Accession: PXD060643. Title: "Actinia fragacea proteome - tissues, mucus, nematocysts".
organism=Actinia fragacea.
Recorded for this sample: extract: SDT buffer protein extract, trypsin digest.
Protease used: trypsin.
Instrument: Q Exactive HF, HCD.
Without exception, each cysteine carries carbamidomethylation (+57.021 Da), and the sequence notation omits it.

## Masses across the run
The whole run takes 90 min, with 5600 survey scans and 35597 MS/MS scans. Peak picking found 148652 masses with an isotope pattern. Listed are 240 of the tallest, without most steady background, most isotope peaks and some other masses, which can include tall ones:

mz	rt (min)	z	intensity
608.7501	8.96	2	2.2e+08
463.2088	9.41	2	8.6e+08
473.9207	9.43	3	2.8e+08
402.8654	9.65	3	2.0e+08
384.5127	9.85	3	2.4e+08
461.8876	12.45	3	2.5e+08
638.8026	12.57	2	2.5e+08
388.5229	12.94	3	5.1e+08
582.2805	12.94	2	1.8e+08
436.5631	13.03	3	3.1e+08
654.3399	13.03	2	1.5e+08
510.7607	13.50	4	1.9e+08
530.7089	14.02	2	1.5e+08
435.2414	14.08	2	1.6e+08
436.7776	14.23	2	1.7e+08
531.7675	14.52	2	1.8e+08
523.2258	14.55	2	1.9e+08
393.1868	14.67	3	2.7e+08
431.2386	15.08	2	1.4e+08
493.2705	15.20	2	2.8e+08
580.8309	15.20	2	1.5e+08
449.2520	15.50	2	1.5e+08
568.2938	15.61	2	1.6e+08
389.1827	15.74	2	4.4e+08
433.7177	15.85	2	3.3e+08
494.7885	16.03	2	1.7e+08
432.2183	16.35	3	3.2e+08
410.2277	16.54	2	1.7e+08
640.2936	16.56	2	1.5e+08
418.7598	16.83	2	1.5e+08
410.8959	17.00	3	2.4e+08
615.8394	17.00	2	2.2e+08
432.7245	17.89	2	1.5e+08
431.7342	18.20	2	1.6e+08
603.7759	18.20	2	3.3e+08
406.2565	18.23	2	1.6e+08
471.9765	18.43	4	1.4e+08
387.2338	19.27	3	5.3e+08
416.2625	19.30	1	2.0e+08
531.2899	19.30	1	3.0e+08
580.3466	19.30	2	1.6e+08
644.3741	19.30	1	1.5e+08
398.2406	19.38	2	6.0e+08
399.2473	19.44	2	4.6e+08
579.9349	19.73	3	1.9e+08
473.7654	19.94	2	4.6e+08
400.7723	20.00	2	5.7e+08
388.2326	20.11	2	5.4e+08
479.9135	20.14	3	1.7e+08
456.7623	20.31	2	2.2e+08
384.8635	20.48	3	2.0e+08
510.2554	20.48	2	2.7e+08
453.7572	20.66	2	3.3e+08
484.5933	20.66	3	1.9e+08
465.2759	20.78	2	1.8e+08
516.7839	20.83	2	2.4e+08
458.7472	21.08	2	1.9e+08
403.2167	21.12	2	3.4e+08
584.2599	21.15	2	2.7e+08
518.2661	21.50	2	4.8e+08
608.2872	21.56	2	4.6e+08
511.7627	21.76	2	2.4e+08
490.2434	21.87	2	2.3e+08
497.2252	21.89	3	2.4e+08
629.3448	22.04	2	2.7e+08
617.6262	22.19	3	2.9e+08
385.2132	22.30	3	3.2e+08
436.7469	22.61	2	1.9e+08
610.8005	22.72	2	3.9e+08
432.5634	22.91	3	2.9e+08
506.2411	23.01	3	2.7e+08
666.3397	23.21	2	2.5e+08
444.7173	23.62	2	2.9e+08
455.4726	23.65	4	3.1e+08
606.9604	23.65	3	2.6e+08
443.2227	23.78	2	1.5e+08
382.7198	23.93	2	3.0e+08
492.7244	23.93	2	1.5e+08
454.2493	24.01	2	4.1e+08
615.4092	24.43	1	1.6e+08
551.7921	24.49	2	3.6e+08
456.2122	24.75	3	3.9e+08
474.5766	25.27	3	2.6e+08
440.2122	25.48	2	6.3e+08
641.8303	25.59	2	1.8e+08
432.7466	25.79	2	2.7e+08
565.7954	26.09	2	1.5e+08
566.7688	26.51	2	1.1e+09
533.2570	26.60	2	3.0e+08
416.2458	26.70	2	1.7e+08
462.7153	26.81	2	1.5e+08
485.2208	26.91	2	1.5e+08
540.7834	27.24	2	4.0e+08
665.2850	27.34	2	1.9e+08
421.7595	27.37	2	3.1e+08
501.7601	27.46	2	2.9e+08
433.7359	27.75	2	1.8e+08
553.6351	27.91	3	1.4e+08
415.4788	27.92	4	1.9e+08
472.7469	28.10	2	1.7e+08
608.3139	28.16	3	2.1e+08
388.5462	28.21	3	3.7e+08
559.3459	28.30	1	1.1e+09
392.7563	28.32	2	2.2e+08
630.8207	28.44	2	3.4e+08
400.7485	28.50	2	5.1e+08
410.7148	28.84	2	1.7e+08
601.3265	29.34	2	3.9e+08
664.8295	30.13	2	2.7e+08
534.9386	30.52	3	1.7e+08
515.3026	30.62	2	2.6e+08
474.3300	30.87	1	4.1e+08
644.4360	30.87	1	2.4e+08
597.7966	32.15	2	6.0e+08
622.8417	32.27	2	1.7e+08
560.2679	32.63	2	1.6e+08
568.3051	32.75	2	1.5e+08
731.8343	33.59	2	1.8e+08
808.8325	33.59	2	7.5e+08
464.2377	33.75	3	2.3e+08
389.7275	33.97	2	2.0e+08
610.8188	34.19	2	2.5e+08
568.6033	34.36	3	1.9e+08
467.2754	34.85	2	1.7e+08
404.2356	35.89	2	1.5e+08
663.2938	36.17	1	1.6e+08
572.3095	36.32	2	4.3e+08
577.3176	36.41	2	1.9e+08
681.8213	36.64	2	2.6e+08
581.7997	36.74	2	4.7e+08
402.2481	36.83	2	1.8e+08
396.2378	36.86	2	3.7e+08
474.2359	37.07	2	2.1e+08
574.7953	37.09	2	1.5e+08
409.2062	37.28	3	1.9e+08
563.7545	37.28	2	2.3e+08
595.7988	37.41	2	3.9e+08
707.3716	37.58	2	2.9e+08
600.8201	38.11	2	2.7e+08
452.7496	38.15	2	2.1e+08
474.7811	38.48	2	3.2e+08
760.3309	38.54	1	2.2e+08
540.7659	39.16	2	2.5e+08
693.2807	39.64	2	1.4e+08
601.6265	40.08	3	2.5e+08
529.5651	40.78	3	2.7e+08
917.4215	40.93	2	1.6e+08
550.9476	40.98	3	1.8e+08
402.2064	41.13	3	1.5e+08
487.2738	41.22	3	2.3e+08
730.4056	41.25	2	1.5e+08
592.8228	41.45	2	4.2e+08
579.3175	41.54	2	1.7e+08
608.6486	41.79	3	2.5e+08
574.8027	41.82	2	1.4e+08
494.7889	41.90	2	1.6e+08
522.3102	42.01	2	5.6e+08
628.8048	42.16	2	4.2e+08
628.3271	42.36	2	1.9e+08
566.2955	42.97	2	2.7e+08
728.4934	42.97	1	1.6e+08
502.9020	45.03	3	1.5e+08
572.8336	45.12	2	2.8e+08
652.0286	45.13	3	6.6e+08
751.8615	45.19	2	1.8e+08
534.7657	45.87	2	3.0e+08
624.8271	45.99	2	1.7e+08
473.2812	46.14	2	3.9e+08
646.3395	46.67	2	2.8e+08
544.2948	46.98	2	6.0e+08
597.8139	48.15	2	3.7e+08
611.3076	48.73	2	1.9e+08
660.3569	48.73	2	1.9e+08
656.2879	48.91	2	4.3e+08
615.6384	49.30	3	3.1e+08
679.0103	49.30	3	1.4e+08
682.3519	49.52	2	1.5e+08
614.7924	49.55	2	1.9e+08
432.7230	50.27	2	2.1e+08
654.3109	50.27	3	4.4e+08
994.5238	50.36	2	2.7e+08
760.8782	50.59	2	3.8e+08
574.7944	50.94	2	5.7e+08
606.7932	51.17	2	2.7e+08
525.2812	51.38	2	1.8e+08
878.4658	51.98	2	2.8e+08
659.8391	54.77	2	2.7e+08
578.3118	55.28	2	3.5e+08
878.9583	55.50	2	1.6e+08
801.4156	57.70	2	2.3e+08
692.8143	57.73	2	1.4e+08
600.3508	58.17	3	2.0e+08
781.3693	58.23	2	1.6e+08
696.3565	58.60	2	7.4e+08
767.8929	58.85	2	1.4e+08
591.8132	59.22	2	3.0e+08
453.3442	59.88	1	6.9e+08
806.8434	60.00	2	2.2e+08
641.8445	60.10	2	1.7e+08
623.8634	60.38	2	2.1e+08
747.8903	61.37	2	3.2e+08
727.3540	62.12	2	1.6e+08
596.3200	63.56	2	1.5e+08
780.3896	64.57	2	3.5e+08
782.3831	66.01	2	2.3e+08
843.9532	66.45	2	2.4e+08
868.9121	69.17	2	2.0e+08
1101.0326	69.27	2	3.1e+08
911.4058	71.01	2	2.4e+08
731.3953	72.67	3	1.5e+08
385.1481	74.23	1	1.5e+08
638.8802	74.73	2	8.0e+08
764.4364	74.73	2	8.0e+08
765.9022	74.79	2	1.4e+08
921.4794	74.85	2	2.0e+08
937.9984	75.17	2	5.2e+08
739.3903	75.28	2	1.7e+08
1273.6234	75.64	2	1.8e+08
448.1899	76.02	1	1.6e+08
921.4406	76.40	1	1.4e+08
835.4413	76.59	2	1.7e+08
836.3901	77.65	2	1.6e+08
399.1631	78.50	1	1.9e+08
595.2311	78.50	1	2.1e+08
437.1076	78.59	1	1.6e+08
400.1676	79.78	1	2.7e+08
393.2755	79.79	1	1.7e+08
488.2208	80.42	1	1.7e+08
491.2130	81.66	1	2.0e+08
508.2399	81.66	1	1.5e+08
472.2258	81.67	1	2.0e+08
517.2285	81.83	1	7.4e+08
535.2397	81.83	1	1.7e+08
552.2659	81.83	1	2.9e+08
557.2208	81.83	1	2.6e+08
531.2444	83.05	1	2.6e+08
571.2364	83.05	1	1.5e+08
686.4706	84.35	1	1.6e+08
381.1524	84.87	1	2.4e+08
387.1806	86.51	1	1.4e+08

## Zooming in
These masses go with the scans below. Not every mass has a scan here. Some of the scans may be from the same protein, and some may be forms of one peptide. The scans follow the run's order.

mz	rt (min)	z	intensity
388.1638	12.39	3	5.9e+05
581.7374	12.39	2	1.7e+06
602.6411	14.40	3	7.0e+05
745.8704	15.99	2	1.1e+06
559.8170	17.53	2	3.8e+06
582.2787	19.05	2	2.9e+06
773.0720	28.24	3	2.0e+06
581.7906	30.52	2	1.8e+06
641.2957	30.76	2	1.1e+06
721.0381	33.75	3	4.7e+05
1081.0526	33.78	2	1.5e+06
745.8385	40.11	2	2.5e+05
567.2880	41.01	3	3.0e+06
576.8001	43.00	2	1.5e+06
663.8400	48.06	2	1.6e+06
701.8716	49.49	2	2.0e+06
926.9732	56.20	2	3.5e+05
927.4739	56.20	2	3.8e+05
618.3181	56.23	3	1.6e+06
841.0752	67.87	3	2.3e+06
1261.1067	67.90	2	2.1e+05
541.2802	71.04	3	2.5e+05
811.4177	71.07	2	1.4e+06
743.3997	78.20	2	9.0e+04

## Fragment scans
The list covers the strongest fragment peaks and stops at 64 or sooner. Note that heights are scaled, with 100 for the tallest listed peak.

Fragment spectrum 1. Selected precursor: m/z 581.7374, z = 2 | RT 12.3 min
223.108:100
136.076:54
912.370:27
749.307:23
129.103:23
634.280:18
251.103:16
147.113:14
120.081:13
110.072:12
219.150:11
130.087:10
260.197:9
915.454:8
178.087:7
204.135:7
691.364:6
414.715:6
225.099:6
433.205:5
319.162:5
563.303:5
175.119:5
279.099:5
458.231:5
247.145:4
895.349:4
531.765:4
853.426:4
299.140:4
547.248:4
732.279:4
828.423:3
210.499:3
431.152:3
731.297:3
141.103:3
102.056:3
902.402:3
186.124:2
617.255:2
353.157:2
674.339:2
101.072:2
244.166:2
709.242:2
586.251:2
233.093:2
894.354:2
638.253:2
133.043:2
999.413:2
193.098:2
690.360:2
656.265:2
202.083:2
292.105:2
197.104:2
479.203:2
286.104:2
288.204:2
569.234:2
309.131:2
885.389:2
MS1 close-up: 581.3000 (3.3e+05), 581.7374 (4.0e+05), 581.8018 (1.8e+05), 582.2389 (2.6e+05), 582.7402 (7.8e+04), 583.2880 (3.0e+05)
Peak assignments: y1 +R = 175.119, y4 +CNH = 586.251, y5 +Y = 749.307, y6 +Y = 912.370, y7 +S = 999.413, b2 +YS = 251.103, y4-17 = 569.234, y5-17 = 732.279, y6-17 = 895.349, b2-18 = 233.093, a2 = 223.108, immonium H = 110.072, immonium C(cam) = 133.043, immonium Y = 136.076
Best match: YSYYCNHR - probable, 90%
Source protein: Scavenger receptor cysteine-rich type 1 protein M130-like (LOC116287702, A0A6P8HC42, Actinia tenebrosa)

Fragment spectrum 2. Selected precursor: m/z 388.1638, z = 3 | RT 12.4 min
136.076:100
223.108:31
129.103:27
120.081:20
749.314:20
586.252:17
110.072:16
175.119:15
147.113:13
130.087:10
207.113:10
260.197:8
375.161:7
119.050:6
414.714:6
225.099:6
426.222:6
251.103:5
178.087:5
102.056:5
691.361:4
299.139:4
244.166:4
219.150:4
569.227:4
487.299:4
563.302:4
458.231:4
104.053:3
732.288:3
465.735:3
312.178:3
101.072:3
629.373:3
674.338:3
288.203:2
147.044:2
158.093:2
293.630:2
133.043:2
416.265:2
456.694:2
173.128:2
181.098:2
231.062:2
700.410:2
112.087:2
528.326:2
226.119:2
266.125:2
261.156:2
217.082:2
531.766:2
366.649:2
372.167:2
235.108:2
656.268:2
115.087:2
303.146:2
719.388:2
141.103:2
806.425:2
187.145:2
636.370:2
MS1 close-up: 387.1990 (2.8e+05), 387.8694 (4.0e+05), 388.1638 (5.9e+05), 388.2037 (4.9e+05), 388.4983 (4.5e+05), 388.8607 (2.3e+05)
The same neutral mass as scan 1, in a different charge state and at about the same time. Shared peaks include scan 1's b2, y1, y4 and y5.
Peak assignments: y1 +R = 175.119, y2 +H = 312.178, y3 +N = 426.222, y4 +C = 586.252, y4^2 = 293.630, y5 +Y = 749.314, y5^2 = 375.161, y6^2 +Y = 456.694, b2 +YS = 251.103, y1-17 = 158.093, y4-17 = 569.227, y5-17 = 732.288, y5-17^2 = 366.649, a2 = 223.108, immonium H = 110.072, immonium R-17 = 112.087, immonium C(cam) = 133.043, immonium Y = 136.076
Best match: YSYYCNHR - secure, 99%
Source protein: Scavenger receptor cysteine-rich type 1 protein M130-like (LOC116287702, A0A6P8HC42, Actinia tenebrosa)

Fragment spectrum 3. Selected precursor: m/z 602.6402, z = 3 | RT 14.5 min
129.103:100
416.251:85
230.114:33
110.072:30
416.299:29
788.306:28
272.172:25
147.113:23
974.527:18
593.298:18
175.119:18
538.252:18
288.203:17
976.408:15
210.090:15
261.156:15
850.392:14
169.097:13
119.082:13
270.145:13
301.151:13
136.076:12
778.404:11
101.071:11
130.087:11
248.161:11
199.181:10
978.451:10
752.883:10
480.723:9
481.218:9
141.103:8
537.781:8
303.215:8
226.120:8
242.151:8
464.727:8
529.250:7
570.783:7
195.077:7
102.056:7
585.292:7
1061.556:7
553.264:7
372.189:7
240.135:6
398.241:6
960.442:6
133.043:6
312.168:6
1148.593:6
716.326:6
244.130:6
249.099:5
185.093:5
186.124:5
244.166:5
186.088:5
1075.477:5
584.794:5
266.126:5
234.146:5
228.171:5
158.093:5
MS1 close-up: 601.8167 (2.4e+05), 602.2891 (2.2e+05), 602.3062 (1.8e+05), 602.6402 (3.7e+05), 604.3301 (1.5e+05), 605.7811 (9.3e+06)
Peak assignments: y1 +R = 175.119, y2 +K = 303.215, y7 = 778.404, y9 +PV = 974.527, y10 +S = 1061.556, y11 +S = 1148.593, y15^2 = 752.883, b2 +TQ = 230.114, b3 +A = 301.151, y1-17 = 158.093, b6-17 = 553.264, immonium Q = 101.071, immonium E = 102.056
Best match: TQAPATSSSPVTSASEKR selected as M+1 - probable, 90%
Source protein: a variant or close relative of Elongation factor 1-delta-like isoform X1 (LOC116290423, A0A6P8HL25, Actinia tenebrosa)

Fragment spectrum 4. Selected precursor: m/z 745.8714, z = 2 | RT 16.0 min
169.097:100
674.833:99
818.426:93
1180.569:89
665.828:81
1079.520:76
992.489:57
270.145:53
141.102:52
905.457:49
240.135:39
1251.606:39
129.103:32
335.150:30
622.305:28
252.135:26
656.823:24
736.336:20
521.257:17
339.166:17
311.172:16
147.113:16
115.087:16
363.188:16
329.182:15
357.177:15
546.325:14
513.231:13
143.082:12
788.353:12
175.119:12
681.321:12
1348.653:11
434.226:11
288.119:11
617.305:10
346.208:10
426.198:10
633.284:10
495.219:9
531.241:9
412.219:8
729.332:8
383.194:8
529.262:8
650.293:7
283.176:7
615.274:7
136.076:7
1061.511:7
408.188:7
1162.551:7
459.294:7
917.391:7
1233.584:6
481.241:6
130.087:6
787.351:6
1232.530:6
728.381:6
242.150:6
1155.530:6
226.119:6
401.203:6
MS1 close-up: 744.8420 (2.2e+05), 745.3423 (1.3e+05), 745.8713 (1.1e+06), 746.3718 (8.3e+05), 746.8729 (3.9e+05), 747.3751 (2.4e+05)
Peak assignments: y1 +K = 147.113, y3 +SE = 363.188, y4 +A = 434.226, y5 +S = 521.257, y6 +T = 622.305, y8 +PV = 818.426, y9 +S = 905.457, y10 +S = 992.489, y11 +S = 1079.520, y12 +T = 1180.569, y13 +A = 1251.606, y14 +P = 1348.653, y14^2 = 674.833, b2 +AA = 143.082, b3 +P = 240.135, b4 +A = 311.172, b5 +T = 412.219, y1-18 = 129.103, y1-17 = 130.087, y8-17^2 = 401.203, y11-18 = 1061.511, y12-18 = 1162.551, y13-18^2 = 617.305, y14-18^2 = 665.828, b6-18 = 481.241, a2 = 115.087, a4 = 283.176, int. AP-28 = 141.102, int. AP = 169.097, int. PAT-18 = 252.135, int. PAT = 270.145, int. ASE = 288.119, int. PATS = 357.177, int. PATSSS = 531.241
Best match: AAPATSSSPVTSASEK - secure, 99%
Source protein: Elongation factor 1-delta-like isoform X1 (LOC116290423, A0A6P8HL25, Actinia tenebrosa)

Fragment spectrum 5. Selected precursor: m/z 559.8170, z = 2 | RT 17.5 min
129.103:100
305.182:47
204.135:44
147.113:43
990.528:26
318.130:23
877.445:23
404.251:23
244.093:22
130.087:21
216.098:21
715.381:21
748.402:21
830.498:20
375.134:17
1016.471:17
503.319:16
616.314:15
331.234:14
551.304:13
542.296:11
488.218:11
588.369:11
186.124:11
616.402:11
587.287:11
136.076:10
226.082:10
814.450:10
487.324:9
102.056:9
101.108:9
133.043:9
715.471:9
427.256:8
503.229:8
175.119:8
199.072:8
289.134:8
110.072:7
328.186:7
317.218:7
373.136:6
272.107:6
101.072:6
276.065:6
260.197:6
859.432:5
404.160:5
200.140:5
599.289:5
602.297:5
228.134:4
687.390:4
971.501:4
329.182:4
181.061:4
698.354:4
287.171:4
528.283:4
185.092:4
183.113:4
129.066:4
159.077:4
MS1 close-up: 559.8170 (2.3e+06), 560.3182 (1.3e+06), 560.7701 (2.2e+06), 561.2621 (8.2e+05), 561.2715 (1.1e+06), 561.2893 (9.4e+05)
Peak assignments: y1 +K = 147.113, y2 +G = 204.135, y3 +T = 305.182, y4 +V = 404.251, y5 +V = 503.319, y6 +I = 616.402, y7 +V = 715.471, y8 +D = 830.498, y9 +C = 990.528, b2 +KC = 289.134, b3 +D = 404.160, b4 +V = 503.229, b5 +I = 616.314, b6 +V = 715.381, b7 +V = 814.450, y1-18 = 129.103, y1-17 = 130.087, y2-18 = 186.124, y3-18 = 287.171, b2-17 = 272.107, b5-17 = 599.289, b6-17 = 698.354, a1 = 101.108, a6 = 687.390, p-17^2 = 551.304, int. TG = 159.077, int. CD = 276.065, int. DVI = 328.186, int. CDV = 375.134, int. DVIV = 427.256, int. CDVI = 488.218, immonium C(cam) = 133.043
Best match: KCDVIVVTGK - secure, 99%
Source protein: Vigilin-like (LOC116290901, A0A6P8HFY0, Actinia tenebrosa)

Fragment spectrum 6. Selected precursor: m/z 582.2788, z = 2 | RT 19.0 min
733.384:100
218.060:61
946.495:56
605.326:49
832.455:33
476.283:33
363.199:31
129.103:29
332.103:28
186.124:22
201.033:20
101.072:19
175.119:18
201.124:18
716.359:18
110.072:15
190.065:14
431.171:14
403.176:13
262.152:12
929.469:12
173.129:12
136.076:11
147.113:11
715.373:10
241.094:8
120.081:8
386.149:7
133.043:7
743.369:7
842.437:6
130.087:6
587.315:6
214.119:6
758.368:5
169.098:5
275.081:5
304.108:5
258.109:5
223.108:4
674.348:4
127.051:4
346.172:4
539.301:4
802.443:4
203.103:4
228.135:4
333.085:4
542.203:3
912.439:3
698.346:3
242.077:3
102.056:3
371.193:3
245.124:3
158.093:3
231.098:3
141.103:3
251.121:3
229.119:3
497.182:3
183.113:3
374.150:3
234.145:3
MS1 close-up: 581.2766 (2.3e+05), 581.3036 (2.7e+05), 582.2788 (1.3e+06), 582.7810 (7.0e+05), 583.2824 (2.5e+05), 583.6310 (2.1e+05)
Peak assignments: y1 +R = 175.119, y2 +S = 262.152, y3 +T = 363.199, y4 +I = 476.283, y5 +E = 605.326, y6 +Q = 733.384, y7 +V = 832.455, y8 +N = 946.495, b2 +GC = 218.060, b3 +N = 332.103, b4 +V = 431.171, y1-17 = 158.093, y2-17 = 245.124, y3-17 = 346.172, y5-18 = 587.315, y6-18 = 715.373, y6-17 = 716.359, y8-17 = 929.469, b5-17 = 542.203, a2 = 190.065, a3 = 304.108, a4 = 403.176, int. NV-28 = 186.124, int. NV = 214.119, int. VQ = 228.135, int. QE = 258.109, int. CN = 275.081, int. QEI = 371.193, int. CNV = 374.150, immonium Q = 101.072, immonium E = 102.056, immonium C(cam) = 133.043
Best match: GCNVQEITSR - secure, 99%
Source protein: Vigilin-like (LOC116290901, A0A6P8HFY0, Actinia tenebrosa)

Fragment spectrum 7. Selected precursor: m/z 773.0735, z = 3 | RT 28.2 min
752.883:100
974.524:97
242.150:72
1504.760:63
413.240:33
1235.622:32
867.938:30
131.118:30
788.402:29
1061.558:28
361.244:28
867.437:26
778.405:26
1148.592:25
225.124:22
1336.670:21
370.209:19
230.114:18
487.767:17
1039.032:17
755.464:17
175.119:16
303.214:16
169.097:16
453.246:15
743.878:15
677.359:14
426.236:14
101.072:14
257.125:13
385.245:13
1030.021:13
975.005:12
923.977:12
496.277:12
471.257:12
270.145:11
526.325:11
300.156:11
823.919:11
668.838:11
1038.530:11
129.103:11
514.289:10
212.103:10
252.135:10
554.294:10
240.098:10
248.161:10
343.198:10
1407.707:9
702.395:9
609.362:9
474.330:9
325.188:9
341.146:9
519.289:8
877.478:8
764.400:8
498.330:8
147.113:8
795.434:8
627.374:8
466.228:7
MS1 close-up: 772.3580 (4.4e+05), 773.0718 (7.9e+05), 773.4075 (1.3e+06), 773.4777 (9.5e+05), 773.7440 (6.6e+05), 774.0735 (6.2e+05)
Peak assignments: y1 +R = 175.119, y2 +K = 303.214, y4 +SE = 519.289, y6 +SA = 677.359, y7 +T = 778.405, y8 +V = 877.478, y9 +P = 974.524, y9^2 = 487.767, y10 +S = 1061.558, y11 +S = 1148.592, y12 +S = 1235.622, y13 +T = 1336.670, y13^2 = 668.838, y14 +A = 1407.707, y15 +P = 1504.760, y15^2 = 752.883, y16^2 +A = 788.402, y17^2 +A = 823.919, y18^2 +S = 867.437, y19^2 +L = 923.977, y21^2 +QT = 1038.530, b2 +IQ = 242.150, b3 +Q = 370.209, b4 +T = 471.257, y15-18^2 = 743.878, y21-17^2 = 1030.021, b2-17 = 225.124, b4-18 = 453.246, b8-18 = 795.434, int. AP = 169.097, int. QT-18 = 212.103, int. QT = 230.114, int. PAT-18 = 252.135, int. QQ = 257.125, int. PAT = 270.145, int. QTL-18 = 325.188, int. QTL = 343.198, immonium Q = 101.072, y18^2+i = 867.938, y21^2+i = 1039.032
Best match: IQQTLSAAPATSSSPVTSASEKR - secure, 99%
Source protein: Elongation factor 1-delta-like isoform X1 (LOC116290423, A0A6P8HL25, Actinia tenebrosa)

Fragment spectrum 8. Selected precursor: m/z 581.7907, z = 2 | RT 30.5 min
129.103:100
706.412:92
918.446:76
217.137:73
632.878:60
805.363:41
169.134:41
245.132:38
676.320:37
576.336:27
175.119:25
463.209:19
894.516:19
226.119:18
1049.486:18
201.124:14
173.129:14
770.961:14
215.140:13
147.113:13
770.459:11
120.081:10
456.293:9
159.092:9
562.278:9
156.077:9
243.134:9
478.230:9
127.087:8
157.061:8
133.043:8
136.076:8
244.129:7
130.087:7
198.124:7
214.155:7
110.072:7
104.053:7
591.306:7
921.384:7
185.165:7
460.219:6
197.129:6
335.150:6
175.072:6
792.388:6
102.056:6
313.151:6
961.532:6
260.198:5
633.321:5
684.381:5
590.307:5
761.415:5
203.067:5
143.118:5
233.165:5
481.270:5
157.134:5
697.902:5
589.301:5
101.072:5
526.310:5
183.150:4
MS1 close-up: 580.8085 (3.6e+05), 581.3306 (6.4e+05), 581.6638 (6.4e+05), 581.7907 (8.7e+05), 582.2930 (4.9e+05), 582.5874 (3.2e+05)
Peak assignments: y1 +R = 175.119, y2 +C = 335.150, y3 +Q = 463.209, y4 +V = 562.278, y5 +N = 676.320, y6 +E = 805.363, y7 +L = 918.446, y8 +M = 1049.486, b2 +IM = 245.132, a2 = 217.137, immonium Q = 101.072, immonium E = 102.056, immonium M = 104.053, immonium C(cam) = 133.043
Best match: IMLENVQCR - secure, 99%
Source protein: Scavenger receptor cysteine-rich type 1 protein M130-like (LOC116287702, A0A6P8HC42, Actinia tenebrosa)

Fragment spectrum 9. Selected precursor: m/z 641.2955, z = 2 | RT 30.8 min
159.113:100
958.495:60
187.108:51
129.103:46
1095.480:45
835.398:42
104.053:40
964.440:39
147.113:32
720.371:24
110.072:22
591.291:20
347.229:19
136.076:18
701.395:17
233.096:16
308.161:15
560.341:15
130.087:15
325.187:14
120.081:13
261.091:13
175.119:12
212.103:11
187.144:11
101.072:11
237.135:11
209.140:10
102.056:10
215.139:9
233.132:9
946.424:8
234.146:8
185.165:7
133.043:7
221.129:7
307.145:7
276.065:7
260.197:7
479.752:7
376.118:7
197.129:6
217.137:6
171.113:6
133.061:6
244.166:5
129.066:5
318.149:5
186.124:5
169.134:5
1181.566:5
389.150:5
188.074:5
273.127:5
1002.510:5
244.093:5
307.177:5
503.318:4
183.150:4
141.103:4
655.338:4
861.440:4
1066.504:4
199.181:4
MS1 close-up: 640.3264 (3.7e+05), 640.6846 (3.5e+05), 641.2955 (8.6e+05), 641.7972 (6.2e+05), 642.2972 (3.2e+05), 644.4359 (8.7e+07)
Peak assignments: y1 +K = 147.113, y2 +I = 260.197, y3 +S = 347.229, y5 +GV = 503.318, y6 +G = 560.341, y7 +C = 720.371, y8 +D = 835.398, y9 +E = 964.440, y10 +M = 1095.480, b2 +SV = 187.108, b3 +M = 318.149, y1-18 = 129.103, y1-17 = 130.087, y9-18 = 946.424, a2 = 159.113, int. ME-28 = 233.096, int. ME = 261.091, int. DC = 276.065, int. MED = 376.118, immonium E = 102.056, immonium M = 104.053, immonium C(cam) = 133.043
Best match: SVMEDCGGVSIK - secure, 99%
Source protein: Vigilin-like (LOC116290901, A0A6P8HFY0, Actinia tenebrosa)

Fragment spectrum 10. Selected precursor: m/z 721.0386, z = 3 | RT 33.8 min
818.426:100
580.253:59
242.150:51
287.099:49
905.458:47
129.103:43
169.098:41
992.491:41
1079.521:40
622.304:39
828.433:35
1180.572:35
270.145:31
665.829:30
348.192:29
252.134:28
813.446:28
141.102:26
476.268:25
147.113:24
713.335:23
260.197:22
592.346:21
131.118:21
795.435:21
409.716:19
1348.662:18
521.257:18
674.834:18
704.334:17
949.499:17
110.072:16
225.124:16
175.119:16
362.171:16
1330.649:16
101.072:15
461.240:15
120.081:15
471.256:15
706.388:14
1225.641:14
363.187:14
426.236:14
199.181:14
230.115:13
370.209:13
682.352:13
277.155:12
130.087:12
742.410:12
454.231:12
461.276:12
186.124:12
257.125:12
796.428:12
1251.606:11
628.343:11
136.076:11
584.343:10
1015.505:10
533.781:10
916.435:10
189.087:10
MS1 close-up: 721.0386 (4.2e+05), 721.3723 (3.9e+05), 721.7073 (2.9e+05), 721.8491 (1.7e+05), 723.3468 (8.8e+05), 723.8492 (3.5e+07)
Against scan 7, the neutral mass is about 156.10 Da lighter. The peaks in common include that scan's b2, b3 and b4. Moved by the same mass: that scan's y2 to 147.113 (y1 here), y4 to 363.187 (y3 here), y6 to 521.257 (y5 here), y7 to 622.304 (y6 here), y9 to 818.426 (y8 here).
Peak assignments: y1 +K = 147.113, y3 +SE = 363.187, y5 +SA = 521.257, y6 +T = 622.304, y8 +PV = 818.426, y8^2 = 409.716, y9 +S = 905.458, y10 +S = 992.491, y11 +S = 1079.521, y12 +T = 1180.572, y13 +A = 1251.606, y14 +P = 1348.662, y14^2 = 674.834, b2 +IQ = 242.150, b3 +Q = 370.209, b4 +T = 471.256, b5 +L = 584.343, b7 +SA = 742.410, b8 +A = 813.446, y1-18 = 129.103, y1-17 = 130.087, y14-18 = 1330.649, y14-18^2 = 665.829, y21-18^2 = 1015.505, b2-17 = 225.124, b4-17 = 454.231, b8-18 = 795.435, b8-17 = 796.428, int. AP-28 = 141.102, int. AP = 169.098, int. TS = 189.087, int. QT = 230.115, int. PAT-18 = 252.134, int. QQ = 257.125, int. PAT = 270.145, immonium Q = 101.072
Best match: IQQTLSAAPATSSSPVTSASEK - secure, 99%
Source protein: Elongation factor 1-delta-like isoform X1 (LOC116290423, A0A6P8HL25, Actinia tenebrosa)

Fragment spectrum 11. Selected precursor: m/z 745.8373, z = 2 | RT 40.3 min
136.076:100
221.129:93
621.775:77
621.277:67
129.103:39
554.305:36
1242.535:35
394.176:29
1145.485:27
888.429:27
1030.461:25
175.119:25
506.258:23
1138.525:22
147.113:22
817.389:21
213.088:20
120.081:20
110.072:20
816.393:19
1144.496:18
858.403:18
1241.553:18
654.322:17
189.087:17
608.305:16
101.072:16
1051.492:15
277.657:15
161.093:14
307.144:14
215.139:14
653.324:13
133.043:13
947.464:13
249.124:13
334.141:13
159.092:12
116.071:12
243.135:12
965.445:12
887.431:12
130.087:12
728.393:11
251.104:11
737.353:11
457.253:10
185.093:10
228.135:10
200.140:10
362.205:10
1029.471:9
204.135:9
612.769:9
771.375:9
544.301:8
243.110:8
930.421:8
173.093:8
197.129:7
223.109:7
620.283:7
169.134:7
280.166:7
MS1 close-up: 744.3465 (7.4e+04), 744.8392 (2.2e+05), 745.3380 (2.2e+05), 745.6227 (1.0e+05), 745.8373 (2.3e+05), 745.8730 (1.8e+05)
Peak assignments: y1 +K = 147.113, y2 +G = 204.135, y4 +GT = 362.205, y6 +GS = 506.258, y7 +F = 653.324, y8 +Y = 816.393, y9 +A = 887.431, b2 +ST = 189.087, y1-18 = 129.103, y1-17 = 130.087, b3-18 = 334.141, a2 = 161.093, immonium F = 120.081, immonium Y = 136.076, y7+i = 654.322, y9+i = 888.429
Best match: STYSYAYFGSGTGK selected as M+2 - probable, 95%
Source protein: Scavenger receptor cysteine-rich type 1 protein M130-like (LOC116287702, A0A6P8HC42, Actinia tenebrosa)

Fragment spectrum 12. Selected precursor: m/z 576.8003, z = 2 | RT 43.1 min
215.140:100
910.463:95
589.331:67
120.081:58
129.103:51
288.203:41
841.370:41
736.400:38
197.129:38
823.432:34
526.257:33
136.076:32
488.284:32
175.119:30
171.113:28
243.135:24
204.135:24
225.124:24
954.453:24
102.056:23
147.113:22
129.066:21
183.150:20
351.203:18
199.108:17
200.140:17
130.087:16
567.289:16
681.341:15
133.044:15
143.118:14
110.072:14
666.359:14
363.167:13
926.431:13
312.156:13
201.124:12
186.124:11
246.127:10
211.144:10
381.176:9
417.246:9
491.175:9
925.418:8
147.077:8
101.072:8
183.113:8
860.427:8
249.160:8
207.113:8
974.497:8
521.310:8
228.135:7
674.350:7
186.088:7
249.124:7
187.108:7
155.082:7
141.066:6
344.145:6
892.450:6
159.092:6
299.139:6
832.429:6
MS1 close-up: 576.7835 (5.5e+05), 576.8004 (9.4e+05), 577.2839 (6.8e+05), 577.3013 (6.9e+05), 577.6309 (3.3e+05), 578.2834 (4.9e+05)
Peak assignments: y1 +R = 175.119, y2 +I = 288.203, y3 +E = 417.246, y4 +A = 488.284, y5 +T = 589.331, y6 +F = 736.400, y7 +S = 823.432, y8 +S = 910.463, b2 +EL = 243.135, y8-18 = 892.450, b2-18 = 225.124, b3-18 = 312.156, a1 = 102.056, a2 = 215.140, int. LS-18 = 183.113, int. LS = 201.124, int. FT = 249.124, immonium F = 120.081
Best match: ELSSFTAEIR - secure, 99%
Source protein: Vigilin-like (LOC116290901, A0A6P8HFY0, Actinia tenebrosa)

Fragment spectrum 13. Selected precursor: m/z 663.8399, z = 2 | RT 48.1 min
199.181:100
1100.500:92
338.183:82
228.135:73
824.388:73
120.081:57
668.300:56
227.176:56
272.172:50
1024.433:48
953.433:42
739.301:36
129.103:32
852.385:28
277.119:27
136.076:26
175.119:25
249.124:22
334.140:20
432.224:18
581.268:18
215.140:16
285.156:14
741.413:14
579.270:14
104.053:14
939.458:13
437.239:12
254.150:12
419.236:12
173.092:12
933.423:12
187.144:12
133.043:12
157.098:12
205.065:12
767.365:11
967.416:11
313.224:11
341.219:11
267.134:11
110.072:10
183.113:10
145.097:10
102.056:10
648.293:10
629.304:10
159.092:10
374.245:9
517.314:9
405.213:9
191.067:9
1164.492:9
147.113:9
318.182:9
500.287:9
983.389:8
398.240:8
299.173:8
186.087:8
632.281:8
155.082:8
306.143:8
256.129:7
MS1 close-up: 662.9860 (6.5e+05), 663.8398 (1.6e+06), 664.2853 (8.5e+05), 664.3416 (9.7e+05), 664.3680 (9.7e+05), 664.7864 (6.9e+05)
Peak assignments: y1 +R = 175.119, y2 +Y = 338.183, y5 +GAD = 581.268, y6 +S = 668.300, y7 +V = 767.365, y8 +G = 824.388, y9 +E = 953.433, y10 +F = 1100.500, b2 +II = 227.176, b3 +F = 374.245, a2 = 199.181, int. GV-28 = 129.103, int. GV = 157.098, int. FE-28 = 249.124, int. FE = 277.119, int. FEG = 334.140, immonium E = 102.056, immonium F = 120.081, immonium Y = 136.076
Best match: IIFEGVSGADYR - secure, 99%
Source protein: Scavenger receptor cysteine-rich type 1 protein M130-like (LOC116287702, A0A6P8HC42, Actinia tenebrosa)

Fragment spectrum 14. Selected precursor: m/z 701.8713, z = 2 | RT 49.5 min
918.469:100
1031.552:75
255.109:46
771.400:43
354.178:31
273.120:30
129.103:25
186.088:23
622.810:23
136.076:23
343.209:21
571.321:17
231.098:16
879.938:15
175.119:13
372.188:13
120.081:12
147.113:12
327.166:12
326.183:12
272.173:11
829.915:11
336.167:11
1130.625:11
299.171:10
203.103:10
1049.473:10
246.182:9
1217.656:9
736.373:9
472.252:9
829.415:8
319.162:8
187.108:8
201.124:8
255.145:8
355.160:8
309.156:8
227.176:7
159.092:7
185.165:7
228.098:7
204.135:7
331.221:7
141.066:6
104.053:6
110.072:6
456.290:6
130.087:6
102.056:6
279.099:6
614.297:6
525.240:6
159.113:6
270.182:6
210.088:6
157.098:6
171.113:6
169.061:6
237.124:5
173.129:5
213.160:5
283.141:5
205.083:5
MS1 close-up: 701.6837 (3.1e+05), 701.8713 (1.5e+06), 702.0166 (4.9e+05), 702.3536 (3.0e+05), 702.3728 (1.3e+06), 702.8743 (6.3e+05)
Peak assignments: y1 +R = 175.119, y2 +P = 272.173, y3 +A = 343.209, y4 +E = 472.252, y5 +V = 571.321, y7 +AE = 771.400, y8 +F = 918.469, y9 +I = 1031.552, y10 +V = 1130.625, y11 +S = 1217.656, b2 +AN = 186.088, b3 +S = 273.120, b4 +V = 372.188, y2-17 = 255.145, y3-17 = 326.183, b2-17 = 169.061, b3-18 = 255.109, b4-18 = 354.178, b4-17 = 355.160, int. SV-28 = 159.113, int. VI-28 = 185.165, int. SV = 187.108, int. VI = 213.160, immonium E = 102.056, immonium F = 120.081
Best match: ANSVIFAEVEAPR - secure, 99%
Source protein: Vigilin-like (LOC116290901, A0A6P8HFY0, Actinia tenebrosa)

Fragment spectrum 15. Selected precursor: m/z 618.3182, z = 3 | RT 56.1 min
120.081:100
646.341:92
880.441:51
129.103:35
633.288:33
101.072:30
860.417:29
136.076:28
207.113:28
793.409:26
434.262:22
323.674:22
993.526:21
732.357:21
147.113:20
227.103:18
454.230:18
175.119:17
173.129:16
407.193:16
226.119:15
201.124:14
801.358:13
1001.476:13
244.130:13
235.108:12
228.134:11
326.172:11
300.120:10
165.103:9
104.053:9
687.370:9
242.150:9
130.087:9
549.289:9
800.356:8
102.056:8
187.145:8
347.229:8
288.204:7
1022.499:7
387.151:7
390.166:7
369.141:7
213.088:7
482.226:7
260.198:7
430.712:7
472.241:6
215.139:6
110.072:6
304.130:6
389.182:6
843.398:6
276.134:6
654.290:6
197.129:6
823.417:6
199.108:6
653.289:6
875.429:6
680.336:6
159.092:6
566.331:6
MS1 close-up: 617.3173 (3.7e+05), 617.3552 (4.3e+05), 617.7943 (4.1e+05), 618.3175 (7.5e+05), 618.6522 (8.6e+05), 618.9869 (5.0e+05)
Peak assignments: y1 +K = 147.113, y2 +L = 260.198, y3 +S = 347.229, y4 +S = 434.262, y5 +D = 549.289, y6 +P = 646.341, y6^2 = 323.674, y7 +F = 793.409, y8 +S = 880.441, y9 +I = 993.526, b2 +DK = 244.130, b3 +Y = 407.193, b5 +PE = 633.288, b6 +V = 732.357, b7 +Q = 860.417, b7^2 = 430.712, y1-18 = 129.103, y1-17 = 130.087, b2-18 = 226.119, b2-17 = 227.103, b3-18 = 389.182, b3-17 = 390.166, int. IS-28 = 173.129, int. IS = 201.124, int. SF-28 = 207.113, int. PD = 213.088, int. VQ = 228.134, int. SF = 235.108, int. QI = 242.150, int. PDS = 300.120, int. PEV = 326.172, int. PDSS = 387.151, int. PEVQ = 454.230, immonium Q = 101.072, immonium E = 102.056, immonium F = 120.081, immonium Y = 136.076
Best match: DKYPEVQISFPDSSLK - secure, 99%
Source protein: Vigilin-like (LOC116290901, A0A6P8HFY0, Actinia tenebrosa)

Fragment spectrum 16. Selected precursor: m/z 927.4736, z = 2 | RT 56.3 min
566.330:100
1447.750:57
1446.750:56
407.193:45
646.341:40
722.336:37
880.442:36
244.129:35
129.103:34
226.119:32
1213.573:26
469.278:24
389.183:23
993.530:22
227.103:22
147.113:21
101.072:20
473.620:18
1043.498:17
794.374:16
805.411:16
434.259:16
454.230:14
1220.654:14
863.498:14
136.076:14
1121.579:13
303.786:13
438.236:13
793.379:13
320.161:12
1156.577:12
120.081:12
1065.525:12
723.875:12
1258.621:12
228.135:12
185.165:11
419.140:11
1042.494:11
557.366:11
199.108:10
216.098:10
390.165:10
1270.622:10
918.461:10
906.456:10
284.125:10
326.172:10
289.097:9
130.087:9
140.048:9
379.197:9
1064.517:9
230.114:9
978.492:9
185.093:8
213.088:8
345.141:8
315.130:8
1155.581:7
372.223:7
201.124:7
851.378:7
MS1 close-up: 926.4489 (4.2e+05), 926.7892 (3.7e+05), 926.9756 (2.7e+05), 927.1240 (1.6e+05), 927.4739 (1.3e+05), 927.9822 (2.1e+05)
Peak assignments: y1 +K = 147.113, y4 +SSL = 434.259, y6 +PD = 646.341, y8 +SF = 880.442, y9 +I = 993.530, y10 +Q = 1121.579, y11 +V = 1220.654, y13 +PE = 1446.750, y13^2 = 723.875, y14^2 +Y = 805.411, b2 +DK = 244.129, b3 +Y = 407.193, y1-18 = 129.103, y1-17 = 130.087, b2-18 = 226.119, b2-17 = 227.103, b3-18 = 389.183, b3-17 = 390.165, b9-17 = 1043.498, a3 = 379.197, p-17^2 = 918.461, int. PD-28 = 185.093, int. IS = 201.124, int. PD = 213.088, int. VQ = 228.135, int. PEV = 326.172, int. PEVQ = 454.230, immonium Q = 101.072, immonium F = 120.081, immonium Y = 136.076, y13+i = 1447.750
Best match: DKYPEVQISFPDSSLK selected as M+1 - secure, 99%
Source protein: Vigilin-like (LOC116290901, A0A6P8HFY0, Actinia tenebrosa)

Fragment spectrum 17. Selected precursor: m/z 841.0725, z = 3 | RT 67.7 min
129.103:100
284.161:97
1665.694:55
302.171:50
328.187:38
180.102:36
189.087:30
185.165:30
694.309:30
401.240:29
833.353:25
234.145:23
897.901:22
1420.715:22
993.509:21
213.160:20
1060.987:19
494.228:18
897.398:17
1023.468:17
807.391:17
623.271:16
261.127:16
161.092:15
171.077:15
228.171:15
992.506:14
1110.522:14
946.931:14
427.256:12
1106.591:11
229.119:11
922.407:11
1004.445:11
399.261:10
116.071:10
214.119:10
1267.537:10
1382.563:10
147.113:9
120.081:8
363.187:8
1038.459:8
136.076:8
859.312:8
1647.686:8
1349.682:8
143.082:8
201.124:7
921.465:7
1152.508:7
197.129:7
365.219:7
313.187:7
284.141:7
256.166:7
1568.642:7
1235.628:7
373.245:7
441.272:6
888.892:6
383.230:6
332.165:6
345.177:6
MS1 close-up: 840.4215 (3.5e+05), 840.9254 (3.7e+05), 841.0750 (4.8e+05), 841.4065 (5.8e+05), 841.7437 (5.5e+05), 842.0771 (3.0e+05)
Peak assignments: y1 +K = 147.113, y2 +S = 234.145, y3 +E = 363.187, y4 +M = 494.228, y5 +E = 623.271, y6 +A = 694.309, y7 +L = 807.391, y9 +TD = 1023.468, y10 +E = 1152.508, y11 +D = 1267.537, y12 +D = 1382.563, y13 +W = 1568.642, y14 +P = 1665.694, y14^2 = 833.353, y15^2 +K = 897.398, y16^2 +V = 946.931, y17^2 +D = 1004.445, y18^2 +L = 1060.987, y19^2 +V = 1110.522, b2 +ST = 189.087, b3 +I = 302.171, b4 +V = 401.240, y1-18 = 129.103, y3-18 = 345.177, y14-18 = 1647.686, y15-17^2 = 888.892, b2-18 = 171.077, b3-18 = 284.161, b4-18 = 383.230, a2 = 161.092, a4 = 373.245, int. IV-28 = 185.165, int. LD-28 = 201.124, int. IV = 213.160, int. VK = 228.171, int. LD = 229.119, int. PW = 284.141, int. VLD = 328.187, int. VLDV = 427.256, int. IVLD = 441.272, y15^2+i = 897.901
Best match: STIVLDVKPWDDETDLAEMESK - secure, 99%
Source protein: Elongation factor 1-delta-like isoform X1 (LOC116290423, A0A6P8HL25, Actinia tenebrosa)

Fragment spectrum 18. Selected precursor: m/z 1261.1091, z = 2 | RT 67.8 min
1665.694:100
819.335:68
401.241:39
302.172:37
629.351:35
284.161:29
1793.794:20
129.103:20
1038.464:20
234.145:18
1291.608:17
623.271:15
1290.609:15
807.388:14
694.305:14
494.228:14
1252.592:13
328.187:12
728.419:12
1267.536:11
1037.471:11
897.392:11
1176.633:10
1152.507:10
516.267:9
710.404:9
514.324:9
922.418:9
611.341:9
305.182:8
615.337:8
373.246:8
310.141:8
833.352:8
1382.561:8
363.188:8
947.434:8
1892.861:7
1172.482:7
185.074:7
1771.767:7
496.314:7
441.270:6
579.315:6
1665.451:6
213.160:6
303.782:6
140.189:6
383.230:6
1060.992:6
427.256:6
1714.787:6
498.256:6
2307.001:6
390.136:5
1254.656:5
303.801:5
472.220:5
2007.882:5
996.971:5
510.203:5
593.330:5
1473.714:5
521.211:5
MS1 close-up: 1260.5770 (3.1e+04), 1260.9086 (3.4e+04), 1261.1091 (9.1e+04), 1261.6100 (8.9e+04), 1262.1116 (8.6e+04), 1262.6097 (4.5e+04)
Same neutral mass as scan 17, in a different charge state and at about the same time. Recurring here: that scan's y7, y10, y11, y12, y14, y14^2, y15^2 and y18^2.
Peak assignments: y2 +SK = 234.145, y3 +E = 363.188, y4 +M = 494.228, y5 +E = 623.271, y6 +A = 694.305, y7 +L = 807.388, y8 +D = 922.418, y10 +ET = 1152.507, y11 +D = 1267.536, y12 +D = 1382.561, y14 +PW = 1665.694, y14^2 = 833.352, y15 +K = 1793.794, y15^2 = 897.392, y16 +V = 1892.861, y17 +D = 2007.882, y18^2 +L = 1060.992, b3 +STI = 302.172, b4 +V = 401.241, b5 +L = 514.324, b6 +D = 629.351, b7 +V = 728.419, y1-18 = 129.103, b3-18 = 284.161, b4-18 = 383.230, b5-18 = 496.314, b6-18 = 611.341, b7-18 = 710.404, a4 = 373.246, p-17^2 = 1252.592, int. IV = 213.160, int. VLD = 328.187, int. EME = 390.136, int. VLDV = 427.256, int. IVLD = 441.270
Best match: STIVLDVKPWDDETDLAEMESK - secure, 99%
Source protein: Elongation factor 1-delta-like isoform X1 (LOC116290423, A0A6P8HL25, Actinia tenebrosa)

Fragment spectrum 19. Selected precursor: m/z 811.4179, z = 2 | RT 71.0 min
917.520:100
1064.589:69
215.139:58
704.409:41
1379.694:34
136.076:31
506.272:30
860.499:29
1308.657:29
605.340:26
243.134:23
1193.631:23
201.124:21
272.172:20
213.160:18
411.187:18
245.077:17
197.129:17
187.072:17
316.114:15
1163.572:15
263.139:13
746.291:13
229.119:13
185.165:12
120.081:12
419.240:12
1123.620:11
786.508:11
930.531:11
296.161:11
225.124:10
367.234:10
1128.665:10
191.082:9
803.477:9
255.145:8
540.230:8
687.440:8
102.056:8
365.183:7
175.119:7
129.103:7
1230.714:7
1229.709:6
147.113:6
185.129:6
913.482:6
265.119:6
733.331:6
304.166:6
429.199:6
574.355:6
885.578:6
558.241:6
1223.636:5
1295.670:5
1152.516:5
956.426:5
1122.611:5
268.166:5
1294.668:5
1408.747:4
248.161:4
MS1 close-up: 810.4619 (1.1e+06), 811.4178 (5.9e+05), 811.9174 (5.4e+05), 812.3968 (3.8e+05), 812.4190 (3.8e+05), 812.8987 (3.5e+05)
Peak assignments: y1 +R = 175.119, y2 +P = 272.172, y3 +F = 419.240, y4 +S = 506.272, y5 +V = 605.340, y6 +V = 704.409, y7 +V = 803.477, y8 +G = 860.499, y9 +G = 917.520, y10 +F = 1064.589, y11 +E = 1193.631, y12 +D = 1308.657, y13 +A = 1379.694, b2 +EI = 243.134, b4 +AD = 429.199, b5 +E = 558.241, y2-17 = 255.145, b2-18 = 225.124, b3-18 = 296.161, b4-18 = 411.187, b5-18 = 540.230, a1 = 102.056, a2 = 215.139, int. IA = 185.129, int. AD = 187.072, int. DE = 245.077, int. ADE = 316.114, immonium F = 120.081
Best match: EIADEFGGVVVSFPR - secure, 99%
Source protein: Vigilin-like (LOC116290901, A0A6P8HFY0, Actinia tenebrosa)

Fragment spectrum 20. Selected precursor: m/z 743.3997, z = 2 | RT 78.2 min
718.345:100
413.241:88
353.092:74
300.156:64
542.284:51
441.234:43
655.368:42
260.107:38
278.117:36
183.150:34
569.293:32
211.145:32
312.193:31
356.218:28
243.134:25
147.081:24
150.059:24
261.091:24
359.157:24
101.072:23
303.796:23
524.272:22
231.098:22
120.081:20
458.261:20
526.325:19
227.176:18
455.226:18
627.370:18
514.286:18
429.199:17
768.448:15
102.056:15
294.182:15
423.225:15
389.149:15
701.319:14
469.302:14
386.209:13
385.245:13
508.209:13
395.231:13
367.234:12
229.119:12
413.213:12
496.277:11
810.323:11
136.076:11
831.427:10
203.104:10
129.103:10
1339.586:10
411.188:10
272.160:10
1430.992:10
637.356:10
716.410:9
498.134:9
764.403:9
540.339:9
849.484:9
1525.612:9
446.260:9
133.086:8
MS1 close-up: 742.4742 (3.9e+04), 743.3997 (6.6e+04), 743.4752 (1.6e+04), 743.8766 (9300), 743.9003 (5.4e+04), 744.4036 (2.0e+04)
Peak assignments: y1 +M = 150.059, y2 +Q = 278.117, y4 +TE = 508.209, y6 +PI = 718.345, y7 +L = 831.427, b3 +ADL = 300.156, b4 +L = 413.241, b5 +E = 542.284, b6 +L = 655.368, b7 +L = 768.448, y2-18 = 260.107, y2-17 = 261.091, y3-18 = 389.149, y6-17 = 701.319, b4-18 = 395.231, b5-18 = 524.272, b6-18 = 637.356, a3 = 272.160, a4 = 385.245, a5 = 514.286, a6 = 627.370, int. PIT-18 = 294.182, int. PIT = 312.193, int. LLE = 356.218, int. TEQ = 359.157, int. PITE = 441.234, int. LLEL = 469.302, int. PITEQ = 569.293, immonium Q = 101.072, immonium E = 102.056
Best match: ADLLELLPITEQM - secure, 99%
Source protein: Vigilin-like (LOC116290901, A0A6P8HFY0, Actinia tenebrosa)

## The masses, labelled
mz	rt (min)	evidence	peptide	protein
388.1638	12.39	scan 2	YSYYCNHR	Scavenger receptor cysteine-rich type 1 protein M130-like (A0A6P8HC42)
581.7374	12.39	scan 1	YSYYCNHR	Scavenger receptor cysteine-rich type 1 protein M130-like (A0A6P8HC42)
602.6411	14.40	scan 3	TQAPATSSSPVTSASEKR selected as M+1	a variant or close relative of Elongation factor 1-delta-like isoform X1 (A0A6P8HL25)
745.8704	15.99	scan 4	AAPATSSSPVTSASEK	Elongation factor 1-delta-like isoform X1 (A0A6P8HL25)
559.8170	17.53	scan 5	KCDVIVVTGK	Vigilin-like (A0A6P8HFY0)
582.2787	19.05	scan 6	GCNVQEITSR	Vigilin-like (A0A6P8HFY0)
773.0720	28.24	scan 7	IQQTLSAAPATSSSPVTSASEKR	Elongation factor 1-delta-like isoform X1 (A0A6P8HL25)
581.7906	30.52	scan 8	IMLENVQCR	Scavenger receptor cysteine-rich type 1 protein M130-like (A0A6P8HC42)
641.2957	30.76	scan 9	SVMEDCGGVSIK	Vigilin-like (A0A6P8HFY0)
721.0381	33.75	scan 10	IQQTLSAAPATSSSPVTSASEK	Elongation factor 1-delta-like isoform X1 (A0A6P8HL25)
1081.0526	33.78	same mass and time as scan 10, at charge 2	IQQTLSAAPATSSSPVTSASEK	Elongation factor 1-delta-like isoform X1 (A0A6P8HL25)
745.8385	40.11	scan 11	STYSYAYFGSGTGK selected as M+2	Scavenger receptor cysteine-rich type 1 protein M130-like (A0A6P8HC42)
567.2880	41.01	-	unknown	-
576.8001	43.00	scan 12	ELSSFTAEIR	Vigilin-like (A0A6P8HFY0)
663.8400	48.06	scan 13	IIFEGVSGADYR	Scavenger receptor cysteine-rich type 1 protein M130-like (A0A6P8HC42)
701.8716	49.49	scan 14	ANSVIFAEVEAPR	Vigilin-like (A0A6P8HFY0)
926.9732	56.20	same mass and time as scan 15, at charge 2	DKYPEVQISFPDSSLK	Vigilin-like (A0A6P8HFY0)
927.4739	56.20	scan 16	DKYPEVQISFPDSSLK selected as M+1	Vigilin-like (A0A6P8HFY0)
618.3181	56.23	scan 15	DKYPEVQISFPDSSLK	Vigilin-like (A0A6P8HFY0)
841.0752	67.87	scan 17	STIVLDVKPWDDETDLAEMESK	Elongation factor 1-delta-like isoform X1 (A0A6P8HL25)
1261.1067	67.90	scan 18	STIVLDVKPWDDETDLAEMESK	Elongation factor 1-delta-like isoform X1 (A0A6P8HL25)
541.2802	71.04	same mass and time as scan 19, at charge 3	EIADEFGGVVVSFPR	Vigilin-like (A0A6P8HFY0)
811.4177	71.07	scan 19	EIADEFGGVVVSFPR	Vigilin-like (A0A6P8HFY0)
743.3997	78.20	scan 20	ADLLELLPITEQM	Vigilin-like (A0A6P8HFY0)

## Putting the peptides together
- Scans 1, 2, 8, 11 and 13: 4 peptides of Scavenger receptor cysteine-rich type 1 protein M130-like (LOC116287702, A0A6P8HC42, Actinia tenebrosa). These scans cover residues 79-92, 118-125, 443-454 and 552-560 of its 1011 residues.
- Scans 3, 4, 7, 10, 17 and 18: 5 peptides of Elongation factor 1-delta-like isoform X1 (LOC116290423, A0A6P8HL25, Actinia tenebrosa) or of its close relatives.
- Scans 5, 6, 9, 12, 14, 15, 16, 19 and 20: 8 peptides of Vigilin-like (LOC116290901, A0A6P8HFY0, Actinia tenebrosa). These scans cover residues 374-386, 548-563, 691-702, 737-746, 838-852, 906-915, 950-959 and 968-980 of its 1288 residues.